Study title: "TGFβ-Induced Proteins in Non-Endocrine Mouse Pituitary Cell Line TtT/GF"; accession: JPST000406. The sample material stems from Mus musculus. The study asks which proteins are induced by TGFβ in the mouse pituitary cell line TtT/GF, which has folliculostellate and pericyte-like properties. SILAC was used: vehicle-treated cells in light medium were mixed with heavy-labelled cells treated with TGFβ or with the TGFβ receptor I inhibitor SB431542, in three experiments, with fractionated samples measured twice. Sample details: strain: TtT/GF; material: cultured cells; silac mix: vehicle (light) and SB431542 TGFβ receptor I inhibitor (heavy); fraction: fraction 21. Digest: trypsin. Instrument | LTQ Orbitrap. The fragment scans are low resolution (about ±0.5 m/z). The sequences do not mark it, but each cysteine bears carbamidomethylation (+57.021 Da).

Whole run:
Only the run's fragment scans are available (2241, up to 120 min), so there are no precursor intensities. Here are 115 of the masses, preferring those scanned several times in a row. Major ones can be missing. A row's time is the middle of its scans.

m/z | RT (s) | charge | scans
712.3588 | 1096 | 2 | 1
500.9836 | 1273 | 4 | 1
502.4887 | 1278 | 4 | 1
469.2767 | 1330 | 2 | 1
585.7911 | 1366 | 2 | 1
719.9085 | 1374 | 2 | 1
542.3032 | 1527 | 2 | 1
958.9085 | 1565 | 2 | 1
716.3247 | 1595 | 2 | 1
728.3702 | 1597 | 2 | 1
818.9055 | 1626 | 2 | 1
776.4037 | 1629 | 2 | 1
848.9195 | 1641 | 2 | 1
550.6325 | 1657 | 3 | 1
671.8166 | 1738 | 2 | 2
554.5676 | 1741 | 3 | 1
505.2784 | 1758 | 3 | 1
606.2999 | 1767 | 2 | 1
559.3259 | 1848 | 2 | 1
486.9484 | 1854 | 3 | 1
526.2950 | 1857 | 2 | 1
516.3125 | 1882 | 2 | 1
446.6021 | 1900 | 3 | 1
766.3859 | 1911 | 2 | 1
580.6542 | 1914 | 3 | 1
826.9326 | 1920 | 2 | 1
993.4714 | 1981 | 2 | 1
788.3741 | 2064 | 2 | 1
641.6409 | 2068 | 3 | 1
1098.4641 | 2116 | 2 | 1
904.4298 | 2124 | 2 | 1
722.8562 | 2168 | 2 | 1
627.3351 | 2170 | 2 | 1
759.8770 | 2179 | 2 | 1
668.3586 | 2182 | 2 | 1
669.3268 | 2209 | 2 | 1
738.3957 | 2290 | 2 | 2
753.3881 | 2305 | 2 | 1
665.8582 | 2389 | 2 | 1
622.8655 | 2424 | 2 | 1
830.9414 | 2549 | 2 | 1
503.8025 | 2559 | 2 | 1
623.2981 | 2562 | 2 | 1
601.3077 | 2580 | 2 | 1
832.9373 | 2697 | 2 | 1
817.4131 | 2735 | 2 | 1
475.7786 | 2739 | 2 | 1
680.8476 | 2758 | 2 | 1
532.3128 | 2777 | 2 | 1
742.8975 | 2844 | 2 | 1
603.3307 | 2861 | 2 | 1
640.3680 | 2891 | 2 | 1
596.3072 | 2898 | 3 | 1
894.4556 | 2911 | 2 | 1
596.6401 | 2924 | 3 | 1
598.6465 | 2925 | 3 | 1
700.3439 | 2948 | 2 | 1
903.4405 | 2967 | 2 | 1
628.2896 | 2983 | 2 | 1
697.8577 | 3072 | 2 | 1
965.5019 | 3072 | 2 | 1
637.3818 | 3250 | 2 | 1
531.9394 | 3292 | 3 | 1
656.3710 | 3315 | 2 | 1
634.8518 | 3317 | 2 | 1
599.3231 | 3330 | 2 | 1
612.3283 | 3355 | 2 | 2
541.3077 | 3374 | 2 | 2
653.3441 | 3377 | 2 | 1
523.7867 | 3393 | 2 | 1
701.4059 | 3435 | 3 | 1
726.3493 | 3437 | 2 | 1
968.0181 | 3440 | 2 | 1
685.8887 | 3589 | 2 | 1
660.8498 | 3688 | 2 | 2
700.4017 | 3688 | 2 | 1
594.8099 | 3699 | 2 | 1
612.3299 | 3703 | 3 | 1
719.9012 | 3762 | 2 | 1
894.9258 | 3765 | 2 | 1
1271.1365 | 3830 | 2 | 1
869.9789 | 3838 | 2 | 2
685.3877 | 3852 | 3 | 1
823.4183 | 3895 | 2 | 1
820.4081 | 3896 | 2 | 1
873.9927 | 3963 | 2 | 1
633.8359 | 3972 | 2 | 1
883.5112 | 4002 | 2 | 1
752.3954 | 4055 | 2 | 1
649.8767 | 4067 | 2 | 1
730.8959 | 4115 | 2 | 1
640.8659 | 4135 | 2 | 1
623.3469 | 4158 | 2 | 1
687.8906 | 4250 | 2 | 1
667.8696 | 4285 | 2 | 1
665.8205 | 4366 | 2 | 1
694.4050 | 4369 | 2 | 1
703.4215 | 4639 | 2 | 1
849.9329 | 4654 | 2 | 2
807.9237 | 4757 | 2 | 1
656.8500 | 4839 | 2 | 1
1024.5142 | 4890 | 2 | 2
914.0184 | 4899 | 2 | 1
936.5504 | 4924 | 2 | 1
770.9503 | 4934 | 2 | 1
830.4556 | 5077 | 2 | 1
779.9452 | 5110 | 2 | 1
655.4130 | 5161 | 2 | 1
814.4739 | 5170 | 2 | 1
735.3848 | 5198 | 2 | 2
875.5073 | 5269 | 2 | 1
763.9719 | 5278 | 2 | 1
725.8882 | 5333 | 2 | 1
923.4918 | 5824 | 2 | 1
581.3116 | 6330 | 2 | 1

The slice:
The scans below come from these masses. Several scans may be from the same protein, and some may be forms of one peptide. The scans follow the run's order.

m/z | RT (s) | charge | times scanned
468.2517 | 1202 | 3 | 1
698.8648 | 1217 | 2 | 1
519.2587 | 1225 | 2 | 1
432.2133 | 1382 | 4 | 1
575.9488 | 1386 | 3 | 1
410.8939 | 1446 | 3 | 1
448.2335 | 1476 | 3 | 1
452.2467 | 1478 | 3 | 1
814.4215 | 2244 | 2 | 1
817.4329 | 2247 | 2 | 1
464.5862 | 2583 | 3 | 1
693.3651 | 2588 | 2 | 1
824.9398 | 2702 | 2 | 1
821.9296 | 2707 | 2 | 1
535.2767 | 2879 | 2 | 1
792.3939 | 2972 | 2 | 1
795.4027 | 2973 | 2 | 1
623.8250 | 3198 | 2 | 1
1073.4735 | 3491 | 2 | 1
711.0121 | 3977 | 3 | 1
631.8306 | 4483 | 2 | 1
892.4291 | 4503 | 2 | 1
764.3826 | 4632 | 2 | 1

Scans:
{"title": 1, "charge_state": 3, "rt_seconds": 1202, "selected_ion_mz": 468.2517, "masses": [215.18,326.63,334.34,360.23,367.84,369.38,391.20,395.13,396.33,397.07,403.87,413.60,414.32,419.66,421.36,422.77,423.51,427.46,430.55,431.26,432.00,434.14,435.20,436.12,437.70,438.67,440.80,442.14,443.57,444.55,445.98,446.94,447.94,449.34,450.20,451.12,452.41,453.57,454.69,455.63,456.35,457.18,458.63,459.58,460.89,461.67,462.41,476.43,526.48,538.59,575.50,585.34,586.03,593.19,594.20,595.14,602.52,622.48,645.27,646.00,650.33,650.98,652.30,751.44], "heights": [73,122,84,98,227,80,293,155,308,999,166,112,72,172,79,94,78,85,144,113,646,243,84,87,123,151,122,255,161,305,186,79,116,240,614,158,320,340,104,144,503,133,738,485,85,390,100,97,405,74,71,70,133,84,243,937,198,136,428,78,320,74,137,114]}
Fragment assignments: y4 = 452.41, y6 +GL = 622.48, y7 +E = 751.44, y8^2+ +H = 444.55, y9^2+ +Y = 526.48, y10^2+ +H = 595.14, y10^3+ = 397.07, y11^2+ +T = 645.27, b2 +LT = 215.18, b5 +HYH = 652.30, b5^2+ = 326.63, b7^2+ +EG = 419.66, b8^2+ +L = 476.43, b10^2+ +PT = 575.50, precursor-H2O^3+ = 462.41
Top candidate: LTHYHEGLPTTK(+6) (firm)

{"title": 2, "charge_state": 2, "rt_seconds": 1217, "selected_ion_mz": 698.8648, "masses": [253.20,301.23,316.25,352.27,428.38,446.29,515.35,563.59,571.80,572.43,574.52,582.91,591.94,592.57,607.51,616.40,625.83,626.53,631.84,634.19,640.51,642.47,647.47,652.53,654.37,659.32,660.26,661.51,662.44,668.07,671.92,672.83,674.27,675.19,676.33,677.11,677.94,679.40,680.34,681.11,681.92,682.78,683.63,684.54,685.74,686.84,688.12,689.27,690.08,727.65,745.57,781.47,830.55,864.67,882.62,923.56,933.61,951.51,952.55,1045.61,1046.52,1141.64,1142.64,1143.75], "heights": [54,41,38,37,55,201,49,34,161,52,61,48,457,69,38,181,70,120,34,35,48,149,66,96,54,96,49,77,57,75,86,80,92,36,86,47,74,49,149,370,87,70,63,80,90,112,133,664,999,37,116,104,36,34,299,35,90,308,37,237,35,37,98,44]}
Compared with scan 1, this peptide measures about 6.02 Da lighter. Shared peaks include that scan's b5. Shifted by that mass, divided by the ion's charge: scan 1's y4 to 446.29, y6 to 616.40, y7 to 745.57, y10^2+ to 591.94, y11^2+ to 642.47.
Fragment assignments: y4 = 446.29, y6 +GL = 616.40, y7 +E = 745.57, y8 +H = 882.62, y9 +Y = 1045.61, y10^2+ +H = 591.94, y11^2+ +T = 642.47, b3 +LTH = 352.27, b4 +Y = 515.35, b5 +H = 652.53, b6 +E = 781.47, b8 +GL = 951.51, y4-H2O = 428.38, y8-H2O = 864.67, b8-H2O = 933.61, a8 = 923.56, precursor-H2O^2+ = 690.08, b8 M+1 = 952.55, y9 M+1 = 1046.52
Top candidate: LTHYHEGLPTTK (firm)

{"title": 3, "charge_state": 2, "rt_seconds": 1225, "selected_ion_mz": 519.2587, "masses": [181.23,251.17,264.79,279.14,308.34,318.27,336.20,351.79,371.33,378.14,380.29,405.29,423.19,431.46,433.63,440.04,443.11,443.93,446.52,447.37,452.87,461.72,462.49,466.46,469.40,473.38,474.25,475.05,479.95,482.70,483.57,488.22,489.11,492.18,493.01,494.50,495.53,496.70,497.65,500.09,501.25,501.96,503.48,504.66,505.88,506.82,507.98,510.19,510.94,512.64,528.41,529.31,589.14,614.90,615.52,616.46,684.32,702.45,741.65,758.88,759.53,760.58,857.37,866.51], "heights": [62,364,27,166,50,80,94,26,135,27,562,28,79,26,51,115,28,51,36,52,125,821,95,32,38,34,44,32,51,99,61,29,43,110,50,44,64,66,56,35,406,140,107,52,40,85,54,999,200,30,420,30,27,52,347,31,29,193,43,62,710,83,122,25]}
Fragment assignments: y1 +R(+6) = 181.23, y2 +H = 318.27, y3 +L = 431.46, y4 +P = 528.41, y5 +S = 615.52, y6 +S = 702.45, y6^2+ = 351.79, y7 +G = 759.53, y7^2+ = 380.29, y8^2+ +Y = 461.72, b2 +DY = 279.14, b3 +G = 336.20, b4 +S = 423.19, b8 = 857.37, y7-H2O^2+ = 371.33, y8-H2O^2+ = 452.87, b4-H2O = 405.29, b5-H2O = 492.18, a2 = 251.17, y4 M+1 = 529.31, y5 M+1 = 616.46, y7 M+1 = 760.58
Top candidate: DYGSSPLHR(+6) (firm)

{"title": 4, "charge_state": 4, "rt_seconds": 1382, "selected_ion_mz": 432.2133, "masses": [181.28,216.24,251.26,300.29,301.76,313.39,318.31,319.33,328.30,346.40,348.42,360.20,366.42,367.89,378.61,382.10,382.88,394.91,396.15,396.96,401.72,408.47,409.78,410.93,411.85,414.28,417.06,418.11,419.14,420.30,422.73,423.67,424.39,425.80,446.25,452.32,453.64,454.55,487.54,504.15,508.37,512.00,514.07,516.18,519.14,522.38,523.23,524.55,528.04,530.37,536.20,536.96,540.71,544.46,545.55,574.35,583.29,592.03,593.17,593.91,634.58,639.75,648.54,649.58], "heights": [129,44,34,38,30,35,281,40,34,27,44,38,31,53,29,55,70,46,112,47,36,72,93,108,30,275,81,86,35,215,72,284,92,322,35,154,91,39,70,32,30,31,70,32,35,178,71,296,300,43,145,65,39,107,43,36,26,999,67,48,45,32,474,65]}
Fragment assignments: y3^2+ +LTK = 181.28, y7^2+ = 410.93, y11^2+ = 648.54, b7^2+ = 418.11, b8^2+ +A = 453.64, y4-H2O = 414.28
Top candidate: LDDSQM(ox)EALQFALTK (good)

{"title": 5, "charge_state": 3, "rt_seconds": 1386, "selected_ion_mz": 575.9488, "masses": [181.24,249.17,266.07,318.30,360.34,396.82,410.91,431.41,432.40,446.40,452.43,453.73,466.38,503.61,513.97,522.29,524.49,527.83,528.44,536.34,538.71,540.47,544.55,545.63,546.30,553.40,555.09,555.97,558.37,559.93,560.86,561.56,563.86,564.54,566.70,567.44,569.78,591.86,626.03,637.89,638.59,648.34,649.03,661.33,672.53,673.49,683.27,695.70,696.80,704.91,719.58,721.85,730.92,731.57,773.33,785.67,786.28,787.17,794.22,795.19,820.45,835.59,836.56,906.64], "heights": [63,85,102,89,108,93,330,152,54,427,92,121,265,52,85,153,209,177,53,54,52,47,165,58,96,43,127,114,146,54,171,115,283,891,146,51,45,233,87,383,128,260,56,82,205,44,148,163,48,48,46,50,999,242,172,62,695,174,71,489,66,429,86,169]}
Fragment assignments: y7^2+ = 410.91, y8^2+ +A = 446.40, b4 = 431.41, b7 +QM(ox)E = 835.59, b8 +A = 906.64, y5-H2O = 561.56, b13-H2O^2+ = 730.92, b7 M+1 = 836.56
Top candidate: LDDSQM(ox)EALQFALTK (good)

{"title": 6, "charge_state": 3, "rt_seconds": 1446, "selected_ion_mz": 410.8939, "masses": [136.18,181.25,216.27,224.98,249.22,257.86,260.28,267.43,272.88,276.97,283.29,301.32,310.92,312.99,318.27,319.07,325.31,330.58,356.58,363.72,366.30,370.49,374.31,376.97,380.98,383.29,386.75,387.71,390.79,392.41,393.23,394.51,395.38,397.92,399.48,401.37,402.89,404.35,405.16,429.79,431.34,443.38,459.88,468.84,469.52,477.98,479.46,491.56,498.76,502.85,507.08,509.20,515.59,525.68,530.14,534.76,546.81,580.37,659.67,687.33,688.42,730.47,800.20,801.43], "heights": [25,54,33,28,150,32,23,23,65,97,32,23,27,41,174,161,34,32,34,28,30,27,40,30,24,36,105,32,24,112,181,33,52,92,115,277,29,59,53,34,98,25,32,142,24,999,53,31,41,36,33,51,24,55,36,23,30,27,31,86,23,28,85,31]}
Fragment assignments: y1 +R(+6) = 181.25, y2 +H = 318.27, y3 +I = 431.34, y6 +ADI = 730.47, y8^2+ +HS = 477.98, b2 +YI = 276.97, b6 = 687.33, b7 +I = 800.20, y8-H2O^2+ = 468.84, a2 = 249.22, b6 M+1 = 688.42
Top candidate: YIHSADIIHR(+6) (firm)

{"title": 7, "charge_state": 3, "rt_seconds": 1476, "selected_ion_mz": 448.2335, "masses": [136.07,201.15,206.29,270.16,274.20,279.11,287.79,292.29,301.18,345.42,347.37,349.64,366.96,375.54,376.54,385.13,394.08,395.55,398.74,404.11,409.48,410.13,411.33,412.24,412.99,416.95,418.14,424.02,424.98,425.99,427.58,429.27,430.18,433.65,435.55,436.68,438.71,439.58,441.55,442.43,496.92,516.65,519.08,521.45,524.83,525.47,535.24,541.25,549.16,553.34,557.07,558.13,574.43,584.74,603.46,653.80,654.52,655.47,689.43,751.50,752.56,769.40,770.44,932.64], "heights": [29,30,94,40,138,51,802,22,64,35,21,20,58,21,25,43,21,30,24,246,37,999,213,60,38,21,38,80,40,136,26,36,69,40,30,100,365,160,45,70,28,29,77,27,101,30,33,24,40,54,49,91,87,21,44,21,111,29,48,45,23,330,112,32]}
Fragment assignments: y2 +VR = 274.20, y3 +H = 411.33, y3^2+ = 206.29, y4 +Y = 574.43, y5 +D = 689.43, y9^2+ = 558.13, y10^3+ +L = 410.13, b5 = 553.34, b6 +T = 654.52, b7 +D = 769.40, b8 +Y = 932.64, a2 = 201.15, y4^2+ or y7^3+ = 287.79, imm. Y = 136.07, y3 M+1 = 412.24, b6 M+1 = 655.47, b7 M+1 = 770.44
Top candidate: DLRPATDYHVR (firm)

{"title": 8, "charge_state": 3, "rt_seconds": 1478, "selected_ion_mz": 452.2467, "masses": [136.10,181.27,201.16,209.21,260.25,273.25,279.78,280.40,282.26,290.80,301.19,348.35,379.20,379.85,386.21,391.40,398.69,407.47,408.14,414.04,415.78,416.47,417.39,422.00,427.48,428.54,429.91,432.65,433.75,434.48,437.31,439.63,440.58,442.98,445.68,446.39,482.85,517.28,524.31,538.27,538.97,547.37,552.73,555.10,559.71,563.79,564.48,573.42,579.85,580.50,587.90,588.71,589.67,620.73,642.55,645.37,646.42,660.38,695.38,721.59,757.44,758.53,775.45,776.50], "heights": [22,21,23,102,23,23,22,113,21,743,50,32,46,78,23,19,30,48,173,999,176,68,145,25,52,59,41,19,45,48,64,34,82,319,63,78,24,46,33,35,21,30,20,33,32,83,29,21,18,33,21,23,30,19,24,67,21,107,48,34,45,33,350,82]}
Fragment assignments: y1 +R(+6) = 181.27, y3 +HV = 417.39, y3^2+ = 209.21, y4^2+ +Y = 290.80, y5 +D = 695.38, y5^2+ = 348.35, y8^2+ +PAT = 482.85, y9^2+ +R(+6) = 563.79, y10^3+ +L = 414.04, b5^2+ = 280.40, b6 +T = 660.38, b7 +D = 775.45, b9^2+ +YH = 538.27, b10^2+ +V = 587.90, y10-H2O^3+ = 408.14, b7-H2O = 757.44, a2 = 201.16, imm. Y = 136.10, b7 M+1 = 776.50
Top candidate: DLR(+6)PATDYHVR(+6) (firm)

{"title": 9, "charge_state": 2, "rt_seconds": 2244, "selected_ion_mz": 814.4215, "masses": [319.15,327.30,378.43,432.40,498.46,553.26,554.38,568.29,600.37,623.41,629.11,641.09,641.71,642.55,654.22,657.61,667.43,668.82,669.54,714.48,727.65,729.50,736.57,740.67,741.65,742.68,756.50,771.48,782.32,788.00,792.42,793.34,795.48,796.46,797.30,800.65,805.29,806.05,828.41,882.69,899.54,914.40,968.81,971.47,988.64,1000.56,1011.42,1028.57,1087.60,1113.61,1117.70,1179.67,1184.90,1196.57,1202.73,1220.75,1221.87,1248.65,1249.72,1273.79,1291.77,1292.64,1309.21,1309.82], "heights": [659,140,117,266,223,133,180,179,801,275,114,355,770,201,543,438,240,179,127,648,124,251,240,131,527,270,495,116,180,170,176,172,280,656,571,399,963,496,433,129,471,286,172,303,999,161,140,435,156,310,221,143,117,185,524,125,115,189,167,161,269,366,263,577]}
Fragment assignments: y3 +GSR = 319.15, y4 +L = 432.40, y6 +PA = 600.37, y7 +G = 657.61, y8 +G = 714.48, y9 +N = 828.41, y10 +A = 899.54, y11 +T = 1000.56, y12 +S = 1087.60, y13 +D = 1202.73, y16^2+ +VAV = 736.57, b4 = 327.30, b8 = 729.50, b9 +A = 800.65, b10 +N = 914.40, b11 +G = 971.47, b12 +G = 1028.57, b14 +PA = 1196.57, b15 +L = 1309.82, b12-NH3 = 1011.42, b14-NH3 = 1179.67, b15-H2O = 1291.77, precursor-H2O^2+ = 805.29
Top candidate: GVVAVDSTANGGPALGSR (firm)

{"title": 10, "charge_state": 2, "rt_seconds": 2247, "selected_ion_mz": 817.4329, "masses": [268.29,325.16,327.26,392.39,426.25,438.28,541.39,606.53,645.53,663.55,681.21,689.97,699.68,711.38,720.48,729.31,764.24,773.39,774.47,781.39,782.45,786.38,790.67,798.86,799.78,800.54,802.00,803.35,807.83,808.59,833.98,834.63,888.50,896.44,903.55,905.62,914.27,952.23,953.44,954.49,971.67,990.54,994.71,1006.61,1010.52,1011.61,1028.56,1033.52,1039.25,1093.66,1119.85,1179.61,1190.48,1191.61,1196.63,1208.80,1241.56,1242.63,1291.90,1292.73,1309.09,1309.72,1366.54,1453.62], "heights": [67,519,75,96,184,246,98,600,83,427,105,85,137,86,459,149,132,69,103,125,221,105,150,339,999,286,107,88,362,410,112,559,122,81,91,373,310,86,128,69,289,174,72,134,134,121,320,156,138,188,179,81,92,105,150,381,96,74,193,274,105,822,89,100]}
Relative to scan 9, this peptide measures about 6.02 Da heavier. Shared peaks include that scan's b4, b8, b11, b12, b14 and b15. Moved by the same mass: that scan's y3 to 325.16, y4 to 438.28, y6 to 606.53, y7 to 663.55, y8 to 720.48.
Fragment assignments: y2 +SR(+6) = 268.29, y3 +G = 325.16, y4 +L = 438.28, y6 +PA = 606.53, y7 +G = 663.55, y8 +G = 720.48, y9 +N = 834.63, y10 +A = 905.62, y11 +T = 1006.61, y12 +S = 1093.66, y13 +D = 1208.80, y15^2+ +AV = 689.97, b4 = 327.26, b5 +V = 426.25, b6 +D = 541.39, b8 +ST = 729.31, b11 +ANG = 971.67, b12 +G = 1028.56, b14 +PA = 1196.63, b15 +L = 1309.72, b17 +GS = 1453.62, y10-NH3 = 888.50, y13-NH3 = 1191.61, b8-H2O = 711.38, b9-H2O = 782.45, b10-H2O = 896.44, b11-H2O = 953.44, b12-H2O = 1010.52, b14-NH3 = 1179.61, b15-NH3 = 1292.73, y7-H2O or y14-H2O^2+ = 645.53, precursor-H2O^2+ = 808.59
Top candidate: GVVAVDSTANGGPALGSR(+6) (firm)

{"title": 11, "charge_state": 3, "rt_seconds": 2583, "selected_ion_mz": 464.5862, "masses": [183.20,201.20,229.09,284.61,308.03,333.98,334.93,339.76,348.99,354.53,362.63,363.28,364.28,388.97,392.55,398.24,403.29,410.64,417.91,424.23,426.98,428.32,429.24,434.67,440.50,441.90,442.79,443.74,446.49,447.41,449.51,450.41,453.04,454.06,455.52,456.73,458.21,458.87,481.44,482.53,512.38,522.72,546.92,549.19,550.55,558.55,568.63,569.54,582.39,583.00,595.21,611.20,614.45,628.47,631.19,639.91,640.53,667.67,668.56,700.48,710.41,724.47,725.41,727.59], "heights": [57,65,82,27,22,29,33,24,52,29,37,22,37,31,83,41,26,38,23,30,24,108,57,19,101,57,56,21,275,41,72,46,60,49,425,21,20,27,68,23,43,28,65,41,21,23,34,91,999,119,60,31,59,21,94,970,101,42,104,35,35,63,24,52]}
Fragment assignments: y4 = 512.38, y5 +G = 569.54, y6 +V = 668.56, y11^2+ = 582.39, y12^2+ +D = 639.91, b2 +ID = 229.09, b7 = 724.47, y12-H2O^2+ = 631.19, b7 M+1 = 725.41
Top candidate: IDAMHGVVGPYVK(+6) (firm)

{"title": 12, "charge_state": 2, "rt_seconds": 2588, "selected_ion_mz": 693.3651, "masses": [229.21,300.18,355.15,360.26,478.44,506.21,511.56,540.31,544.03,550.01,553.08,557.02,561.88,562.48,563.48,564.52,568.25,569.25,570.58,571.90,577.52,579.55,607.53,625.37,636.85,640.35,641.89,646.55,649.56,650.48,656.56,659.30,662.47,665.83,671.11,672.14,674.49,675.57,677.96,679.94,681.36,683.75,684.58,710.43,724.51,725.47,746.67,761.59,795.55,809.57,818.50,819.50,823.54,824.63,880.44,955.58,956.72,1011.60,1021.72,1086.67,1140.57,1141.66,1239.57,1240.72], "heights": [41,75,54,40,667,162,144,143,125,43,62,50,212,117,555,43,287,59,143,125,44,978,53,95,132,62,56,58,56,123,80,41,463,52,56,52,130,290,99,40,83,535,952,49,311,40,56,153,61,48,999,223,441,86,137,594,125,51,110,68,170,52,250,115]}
Relative to scan 11, this peptide measures about 6.02 Da lighter. Recurring here: that scan's b7. Shifted by that mass, divided by the ion's charge: scan 11's y4 to 506.21, y5 to 563.48, y6 to 662.47, y11^2+ to 579.55, y12^2+ to 636.85.
Fragment assignments: y4 = 506.21, y5 +G = 563.48, y6 +V = 662.47, y7 +V = 761.59, y8 +G = 818.50, y9 +H = 955.58, y9^2+ = 478.44, y10 +M = 1086.67, y10^2+ = 544.03, y11^2+ +A = 579.55, y12^2+ +D = 636.85, b3 +IDA = 300.18, b5 +MH = 568.25, b6 +G = 625.37, b7 +V = 724.51, b8 +V = 823.54, b9 +G = 880.44, b11 +PY = 1140.57, b12 +V = 1239.57, a5 = 540.31, precursor-H2O^2+ = 684.58, y5 M+1 = 564.52, b5 M+1 = 569.25, b7 M+1 = 725.47, y8 M+1 = 819.50, b8 M+1 = 824.63, y9 M+1 = 956.72, b11 M+1 = 1141.66, b12 M+1 = 1240.72
Top candidate: IDAMHGVVGPYVK (firm)

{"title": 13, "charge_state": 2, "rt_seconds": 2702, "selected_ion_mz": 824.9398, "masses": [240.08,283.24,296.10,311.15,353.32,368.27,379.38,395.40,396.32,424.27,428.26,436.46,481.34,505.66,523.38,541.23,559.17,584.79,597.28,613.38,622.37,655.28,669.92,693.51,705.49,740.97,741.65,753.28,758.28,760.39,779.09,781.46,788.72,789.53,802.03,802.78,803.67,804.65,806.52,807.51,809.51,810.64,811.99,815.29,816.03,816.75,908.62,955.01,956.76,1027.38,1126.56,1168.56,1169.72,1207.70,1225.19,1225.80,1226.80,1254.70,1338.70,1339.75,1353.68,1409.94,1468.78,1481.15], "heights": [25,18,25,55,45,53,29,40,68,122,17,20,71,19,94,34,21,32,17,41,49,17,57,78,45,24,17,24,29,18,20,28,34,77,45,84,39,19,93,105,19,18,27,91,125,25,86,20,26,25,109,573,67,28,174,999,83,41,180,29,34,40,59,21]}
Fragment assignments: y2 +DR(+6) = 296.10, y3 +V = 395.40, y4 +Q = 523.38, y5 +V = 622.37, y6 +A = 693.51, y8 +SQ = 908.62, y10 +PY = 1168.56, y10^2+ = 584.79, y11 +G = 1225.80, y11^2+ = 613.38, y12 +I = 1338.70, y12^2+ = 669.92, y13 +A = 1409.94, y13^2+ = 705.49, y14^2+ +A = 740.97, y15^2+ +P = 789.53, b3 +APA = 240.08, b4 +A = 311.15, b5 +I = 424.27, b6 +G = 481.34, b11 = 1027.38, b12 +V = 1126.56, b13 +Q = 1254.70, b14 +V = 1353.68, b15 +D = 1468.78, y11-H2O = 1207.70, a5 = 396.32, precursor-H2O^2+ = 816.03, y10 M+1 = 1169.72, y11 M+1 = 1226.80, y12 M+1 = 1339.75
Top candidate: APAAIGPYSQAVQVDR(+6) (firm)

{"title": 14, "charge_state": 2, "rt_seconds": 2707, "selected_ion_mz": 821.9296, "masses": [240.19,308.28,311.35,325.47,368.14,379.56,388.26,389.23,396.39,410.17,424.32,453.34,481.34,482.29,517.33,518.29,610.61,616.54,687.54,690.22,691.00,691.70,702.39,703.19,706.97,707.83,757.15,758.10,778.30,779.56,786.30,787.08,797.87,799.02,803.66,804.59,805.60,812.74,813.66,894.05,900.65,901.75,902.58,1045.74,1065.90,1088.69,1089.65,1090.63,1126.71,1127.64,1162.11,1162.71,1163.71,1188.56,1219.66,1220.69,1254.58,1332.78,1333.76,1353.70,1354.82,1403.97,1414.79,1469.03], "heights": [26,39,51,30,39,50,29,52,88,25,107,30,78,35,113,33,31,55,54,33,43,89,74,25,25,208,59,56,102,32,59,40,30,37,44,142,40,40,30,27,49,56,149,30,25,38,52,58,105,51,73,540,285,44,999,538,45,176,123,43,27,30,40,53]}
Against scan 13, this peptide measures about 6.02 Da lighter. The peaks in common include that scan's b3, b4, b5, b6, b12 and b14. Shifted by that mass: scan 13's y3 to 389.23, y4 to 517.33, y5 to 616.54, y6 to 687.54, y8 to 902.58.
Fragment assignments: y3 +VDR = 389.23, y4 +Q = 517.33, y5 +V = 616.54, y6 +A = 687.54, y8 +SQ = 902.58, y10 +PY = 1162.71, y11 +G = 1219.66, y12 +I = 1332.78, b3 +APA = 240.19, b4 +A = 311.35, b5 +I = 424.32, b6 +G = 481.34, b12 = 1126.71, b14 +QV = 1353.70, a5 = 396.39, a6 = 453.34, y4 M+1 = 518.29, b12 M+1 = 1127.64, y10 M+1 = 1163.71, y11 M+1 = 1220.69, y12 M+1 = 1333.76, b14 M+1 = 1354.82
Top candidate: APAAIGPYSQAVQVDR (firm)

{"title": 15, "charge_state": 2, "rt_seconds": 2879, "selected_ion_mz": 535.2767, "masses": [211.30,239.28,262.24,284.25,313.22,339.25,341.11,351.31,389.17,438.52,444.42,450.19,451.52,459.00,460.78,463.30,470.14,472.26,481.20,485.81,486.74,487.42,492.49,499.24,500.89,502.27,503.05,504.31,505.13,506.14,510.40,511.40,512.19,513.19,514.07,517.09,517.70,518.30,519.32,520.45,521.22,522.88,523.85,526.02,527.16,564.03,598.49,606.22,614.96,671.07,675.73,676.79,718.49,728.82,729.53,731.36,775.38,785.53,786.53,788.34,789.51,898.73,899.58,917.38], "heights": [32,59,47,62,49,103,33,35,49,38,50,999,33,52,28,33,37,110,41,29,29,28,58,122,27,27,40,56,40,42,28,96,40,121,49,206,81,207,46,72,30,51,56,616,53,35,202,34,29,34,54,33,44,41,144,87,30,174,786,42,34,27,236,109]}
Fragment assignments: y3 +GEK(+6) = 339.25, y5 +CV = 598.49, y6 +M = 729.53, y7 +G = 786.53, y8 +L = 899.58, y8^2+ = 450.19, b3 +GLL = 284.25, b5 +GM = 472.26, b7 +CV = 731.36, b8 +G = 788.34, b9 +E = 917.38, a4 = 313.22, precursor-H2O^2+ = 526.02
Top candidate: GLLGMCVGEK(+6) (firm)

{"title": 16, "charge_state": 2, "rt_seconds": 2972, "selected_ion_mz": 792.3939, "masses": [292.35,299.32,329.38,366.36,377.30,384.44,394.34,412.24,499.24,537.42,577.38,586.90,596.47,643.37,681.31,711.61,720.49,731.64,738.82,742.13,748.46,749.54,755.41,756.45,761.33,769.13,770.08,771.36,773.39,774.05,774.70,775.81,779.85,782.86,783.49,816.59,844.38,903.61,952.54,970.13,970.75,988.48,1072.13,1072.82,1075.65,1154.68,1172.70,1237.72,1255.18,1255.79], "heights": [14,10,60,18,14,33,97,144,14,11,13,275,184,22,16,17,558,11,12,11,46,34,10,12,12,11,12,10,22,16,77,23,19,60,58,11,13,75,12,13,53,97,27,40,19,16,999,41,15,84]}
Fragment assignments: y3 +PGR = 329.38, y6 +PGL = 596.47, y9 +SGY = 903.61, y12 +PGD = 1172.70, y12^2+ = 586.90, y13^2+ +I = 643.37, y15^2+ +PG = 720.49, b5 = 412.24, b11 = 988.48, b14 +PGL = 1255.79, b5-H2O = 394.34, b14-H2O = 1237.72, a5 = 384.44, precursor-H2O^2+ = 783.49
Top candidate: GSPGIPGDSGYPGLPGR (firm)

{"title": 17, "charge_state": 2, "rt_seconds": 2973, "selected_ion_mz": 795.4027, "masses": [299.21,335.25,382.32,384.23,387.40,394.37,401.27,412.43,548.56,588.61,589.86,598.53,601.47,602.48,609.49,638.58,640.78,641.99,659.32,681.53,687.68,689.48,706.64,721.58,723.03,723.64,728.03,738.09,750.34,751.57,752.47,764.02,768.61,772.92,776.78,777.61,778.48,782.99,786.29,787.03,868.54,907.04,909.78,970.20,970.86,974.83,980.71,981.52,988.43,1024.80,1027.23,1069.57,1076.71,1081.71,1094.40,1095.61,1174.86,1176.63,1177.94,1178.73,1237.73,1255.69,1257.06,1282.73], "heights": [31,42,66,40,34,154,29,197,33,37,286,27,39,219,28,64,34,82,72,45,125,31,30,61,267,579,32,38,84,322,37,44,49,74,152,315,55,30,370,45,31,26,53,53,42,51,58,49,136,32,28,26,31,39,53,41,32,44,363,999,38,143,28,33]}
Against scan 16, this peptide measures about 6.02 Da heavier. Shared peaks include that scan's b5, b11 and b14. Moved by the same mass, divided by the ion's charge: scan 16's y3 to 335.25, y6 to 602.48, y12 to 1178.73, y12^2+ to 589.86, y15^2+ to 723.64.
Fragment assignments: y3 +PGR(+6) = 335.25, y6 +PGL = 602.48, y11 = 1081.71, y12 +P = 1178.73, y12^2+ = 589.86, y15^2+ +PGI = 723.64, b4 = 299.21, b5 +I = 412.43, b8 +PGD = 681.53, b11 +SGY = 988.43, b14 +PGL = 1255.69, b5-H2O = 394.37, b9-H2O = 750.34, b14-H2O = 1237.73, a5 = 384.23, precursor-H2O^2+ = 786.29
Top candidate: GSPGIPGDSGYPGLPGR(+6) (firm)

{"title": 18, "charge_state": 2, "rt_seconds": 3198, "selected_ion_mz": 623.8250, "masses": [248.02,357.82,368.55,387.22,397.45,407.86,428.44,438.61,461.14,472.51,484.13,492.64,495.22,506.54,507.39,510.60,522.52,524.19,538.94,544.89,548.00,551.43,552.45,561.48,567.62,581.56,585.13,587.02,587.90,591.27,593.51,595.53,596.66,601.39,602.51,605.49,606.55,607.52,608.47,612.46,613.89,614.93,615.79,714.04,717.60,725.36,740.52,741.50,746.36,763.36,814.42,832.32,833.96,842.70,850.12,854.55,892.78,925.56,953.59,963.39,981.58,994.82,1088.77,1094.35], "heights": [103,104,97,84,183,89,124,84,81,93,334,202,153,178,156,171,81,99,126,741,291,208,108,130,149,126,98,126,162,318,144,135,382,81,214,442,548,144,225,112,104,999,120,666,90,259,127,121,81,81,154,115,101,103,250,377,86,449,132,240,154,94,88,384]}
Fragment assignments: y3 +MLK(+6) = 397.45, y4 +S = 484.13, y6 +QL = 725.36, y7 +E = 854.55, y8 +A = 925.56, y9^2+ +Y = 544.89, b7 = 763.36, b9 +SM = 981.58, b10 +L = 1094.35, b7-NH3 = 746.36, b8-H2O = 832.32, b9-H2O = 963.39, precursor-H2O^2+ = 614.93
Top candidate: ASYAEQLSMLK(+6) (firm)

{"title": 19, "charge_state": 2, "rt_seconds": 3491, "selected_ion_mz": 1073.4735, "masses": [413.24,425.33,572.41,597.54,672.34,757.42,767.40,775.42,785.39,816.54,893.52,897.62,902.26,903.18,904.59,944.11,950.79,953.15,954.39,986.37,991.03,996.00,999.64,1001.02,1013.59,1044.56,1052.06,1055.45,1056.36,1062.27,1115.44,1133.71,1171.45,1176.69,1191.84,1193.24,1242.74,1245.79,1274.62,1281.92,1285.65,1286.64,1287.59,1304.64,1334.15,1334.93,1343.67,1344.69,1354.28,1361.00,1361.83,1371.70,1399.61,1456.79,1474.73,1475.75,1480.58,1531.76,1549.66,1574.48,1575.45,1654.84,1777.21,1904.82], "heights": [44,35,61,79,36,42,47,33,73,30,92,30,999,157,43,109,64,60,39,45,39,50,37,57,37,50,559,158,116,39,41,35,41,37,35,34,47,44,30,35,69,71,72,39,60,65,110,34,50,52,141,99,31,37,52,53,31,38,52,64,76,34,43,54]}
Fragment assignments: y4 = 597.54, y10 = 1285.65, y12 +GG = 1399.61, y16 = 1904.82, y16^2+ = 953.15, b14 = 1549.66, y16-H2O^2+ = 944.11, b12-NH3 = 1304.64, b14-H2O = 1531.76
Top candidate: IQQFDDGGSDEEDIWEEK(+6) (tentative); alternatively VEPQSEDDLFPCTCHRR (speculative)
The fragments do not clearly separate these candidates.

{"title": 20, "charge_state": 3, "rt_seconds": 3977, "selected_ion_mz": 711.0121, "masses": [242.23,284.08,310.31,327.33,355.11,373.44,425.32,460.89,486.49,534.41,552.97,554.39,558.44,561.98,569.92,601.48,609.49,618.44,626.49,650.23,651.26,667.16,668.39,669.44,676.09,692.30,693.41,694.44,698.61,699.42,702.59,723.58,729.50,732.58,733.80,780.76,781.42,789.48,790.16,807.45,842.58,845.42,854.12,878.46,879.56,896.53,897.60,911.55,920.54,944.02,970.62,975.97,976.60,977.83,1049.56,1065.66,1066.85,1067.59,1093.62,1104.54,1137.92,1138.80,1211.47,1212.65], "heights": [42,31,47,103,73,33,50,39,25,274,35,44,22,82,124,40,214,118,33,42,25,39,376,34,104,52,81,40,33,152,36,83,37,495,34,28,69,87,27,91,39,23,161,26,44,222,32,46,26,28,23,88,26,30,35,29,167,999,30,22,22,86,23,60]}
Fragment assignments: y2 +ER(+6) = 310.31, y3 +D = 425.32, y4 +E = 554.39, y5 +N = 668.39, y6 +L = 781.42, y7 +D = 896.53, b8 = 807.45, b9 +L = 920.54, b9^2+ = 460.89, b11^2+ +DS = 561.98, b12^2+ +L = 618.44, b13^2+ +D = 676.09, b14^2+ +L = 732.58, b16^2+ +NE = 854.12, b17^2+ +D = 911.55, b18^2+ +E = 975.97, y7-H2O = 878.46, b12-H2O^2+ = 609.49, b14-H2O^2+ = 723.58, b15^2+ or b8-H2O = 789.48, y5 M+1 = 669.44, y7 M+1 = 897.60
Top candidate: HAVSDPSILDSLDLNEDER(+6) (firm)

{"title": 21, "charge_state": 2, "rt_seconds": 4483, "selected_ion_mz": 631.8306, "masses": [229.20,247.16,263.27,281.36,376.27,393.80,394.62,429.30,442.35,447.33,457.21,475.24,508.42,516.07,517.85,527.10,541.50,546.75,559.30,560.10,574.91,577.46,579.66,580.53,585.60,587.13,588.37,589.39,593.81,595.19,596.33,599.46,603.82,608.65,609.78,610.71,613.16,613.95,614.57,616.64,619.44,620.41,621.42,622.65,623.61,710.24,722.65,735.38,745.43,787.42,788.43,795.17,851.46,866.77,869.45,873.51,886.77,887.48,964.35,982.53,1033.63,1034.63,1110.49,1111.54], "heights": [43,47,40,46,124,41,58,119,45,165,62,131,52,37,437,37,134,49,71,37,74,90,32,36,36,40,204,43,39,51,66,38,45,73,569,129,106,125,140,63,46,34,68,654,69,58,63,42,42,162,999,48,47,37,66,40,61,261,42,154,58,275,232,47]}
Fragment assignments: y2 +QK(+6) = 281.36, y4 +FL = 541.50, y6 +CS = 788.43, y7 +V = 887.48, y8 +F = 1034.63, y8^2+ = 517.85, b2 +LD = 229.20, b3 +F = 376.27, b4 +V = 475.24, b7 +CSF = 869.45, b8 +L = 982.53, b9 +Q = 1110.49, y2-H2O = 263.27, b4-H2O = 457.21, b7-H2O = 851.46, a4 = 447.33, precursor-H2O^2+ = 622.65, b9 M+1 = 1111.54
Top candidate: LDFVCSFLQK(+6) (firm)

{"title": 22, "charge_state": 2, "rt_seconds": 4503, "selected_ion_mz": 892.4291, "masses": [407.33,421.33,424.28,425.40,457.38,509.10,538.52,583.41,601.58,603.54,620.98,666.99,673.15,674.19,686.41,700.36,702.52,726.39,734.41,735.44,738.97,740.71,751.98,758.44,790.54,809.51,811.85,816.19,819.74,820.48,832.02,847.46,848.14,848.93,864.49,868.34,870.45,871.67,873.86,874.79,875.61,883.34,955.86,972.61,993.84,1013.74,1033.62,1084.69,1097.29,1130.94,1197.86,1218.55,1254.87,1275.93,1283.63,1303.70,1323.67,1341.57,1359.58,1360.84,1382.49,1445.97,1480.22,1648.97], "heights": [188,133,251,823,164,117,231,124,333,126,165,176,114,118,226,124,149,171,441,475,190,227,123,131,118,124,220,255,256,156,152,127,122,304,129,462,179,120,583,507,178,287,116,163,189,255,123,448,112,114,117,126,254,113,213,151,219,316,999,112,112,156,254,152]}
Fragment assignments: y3 +PFR(+6) = 425.40, y4 +I = 538.52, y8 = 1013.74, y9 +A = 1084.69, y10 +L = 1197.86, y11 +G = 1254.87, y13^2+ +PQ = 740.71, y14^2+ +C = 820.48, b7 = 700.36, y3-H2O = 407.33
Top candidate: GSCPQGLADSSWIPFR(+6) (firm)

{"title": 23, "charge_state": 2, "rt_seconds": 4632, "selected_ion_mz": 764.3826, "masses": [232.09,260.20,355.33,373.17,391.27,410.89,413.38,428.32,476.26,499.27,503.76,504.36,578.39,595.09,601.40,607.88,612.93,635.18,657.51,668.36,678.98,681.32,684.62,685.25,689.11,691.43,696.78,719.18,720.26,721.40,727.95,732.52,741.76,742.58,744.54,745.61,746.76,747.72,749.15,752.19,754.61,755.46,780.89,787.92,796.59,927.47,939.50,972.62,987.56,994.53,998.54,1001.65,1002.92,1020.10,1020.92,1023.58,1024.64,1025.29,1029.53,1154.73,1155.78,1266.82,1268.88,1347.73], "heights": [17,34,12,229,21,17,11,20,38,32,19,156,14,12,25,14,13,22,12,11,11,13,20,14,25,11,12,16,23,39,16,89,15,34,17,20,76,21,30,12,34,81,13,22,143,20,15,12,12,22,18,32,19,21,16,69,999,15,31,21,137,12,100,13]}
Fragment assignments: y4 = 499.27, y7 +PSL = 796.59, y9 +PM = 1024.64, y10 +M = 1155.78, y11 +L = 1268.88, y11^2+ = 635.18, b2 +CV = 260.20, b3 +L = 373.17, b4 +M = 504.36, b5 +P = 601.40, b6 +M = 732.52, b9 +PSL = 1029.53, a4 = 476.26, a9 = 1001.65, precursor-H2O^2+ = 755.46
Top candidate: CVLMPMPSLGFNR(+6) (firm)

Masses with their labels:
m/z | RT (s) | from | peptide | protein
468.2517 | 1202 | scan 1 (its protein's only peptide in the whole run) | LTHYHEGLPTTK(+6) | Plod1 (rests on one peptide)
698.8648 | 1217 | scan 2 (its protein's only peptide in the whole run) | LTHYHEGLPTTK | Plod1 (rests on one peptide)
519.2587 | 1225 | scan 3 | DYGSSPLHR(+6) | Ptbp1
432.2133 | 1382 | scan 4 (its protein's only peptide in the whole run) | LDDSQM(ox)EALQFALTK | Znfx1 (rests on one peptide)
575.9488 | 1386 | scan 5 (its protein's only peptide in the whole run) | LDDSQM(ox)EALQFALTK | Znfx1 (rests on one peptide)
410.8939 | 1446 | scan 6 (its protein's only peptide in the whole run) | YIHSADIIHR(+6) | Mapk14 (rests on one peptide)
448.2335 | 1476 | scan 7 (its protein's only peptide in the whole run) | DLRPATDYHVR | Fndc3b (rests on one peptide)
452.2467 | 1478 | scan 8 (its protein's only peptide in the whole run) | DLR(+6)PATDYHVR(+6) | Fndc3b (rests on one peptide)
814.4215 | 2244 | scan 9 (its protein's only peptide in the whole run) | GVVAVDSTANGGPALGSR | Slc1a5 (rests on one peptide)
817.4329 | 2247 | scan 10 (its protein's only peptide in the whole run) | GVVAVDSTANGGPALGSR(+6) | Slc1a5 (rests on one peptide)
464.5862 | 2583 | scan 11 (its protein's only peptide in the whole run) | IDAMHGVVGPYVK(+6) | Pgm1 (rests on one peptide)
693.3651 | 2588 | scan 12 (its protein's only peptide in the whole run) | IDAMHGVVGPYVK | Pgm1 (rests on one peptide)
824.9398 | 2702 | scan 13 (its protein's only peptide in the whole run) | APAAIGPYSQAVQVDR(+6) | Rida (rests on one peptide)
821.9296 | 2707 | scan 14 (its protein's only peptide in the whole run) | APAAIGPYSQAVQVDR | Rida (rests on one peptide)
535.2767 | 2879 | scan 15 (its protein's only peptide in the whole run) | GLLGMCVGEK(+6) | Fkbp9 (rests on one peptide)
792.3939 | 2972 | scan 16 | GSPGIPGDSGYPGLPGR | Col4a1
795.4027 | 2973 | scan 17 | GSPGIPGDSGYPGLPGR(+6) | Col4a1
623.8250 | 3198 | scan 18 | ASYAEQLSMLK(+6) | Numa1
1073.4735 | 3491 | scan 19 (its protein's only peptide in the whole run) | IQQFDDGGSDEEDIWEEK(+6) (only a guess) | Ppp6r3, if the peptide is right (rests on one peptide)
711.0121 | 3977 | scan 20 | HAVSDPSILDSLDLNEDER(+6) | Eif2s1
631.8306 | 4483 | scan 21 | LDFVCSFLQK(+6) | Numa1
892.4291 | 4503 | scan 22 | GSCPQGLADSSWIPFR(+6) | Mrc2
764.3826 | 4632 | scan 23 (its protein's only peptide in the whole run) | CVLMPMPSLGFNR(+6) | Yipf4 (rests on one peptide)

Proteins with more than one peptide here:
- Scans 18 and 21: 2 peptides of Nuclear mitotic apparatus protein 1 (Numa1, E9Q7G0). These scans cover residues 61-70 and 1427-1437 of its 2094 residues.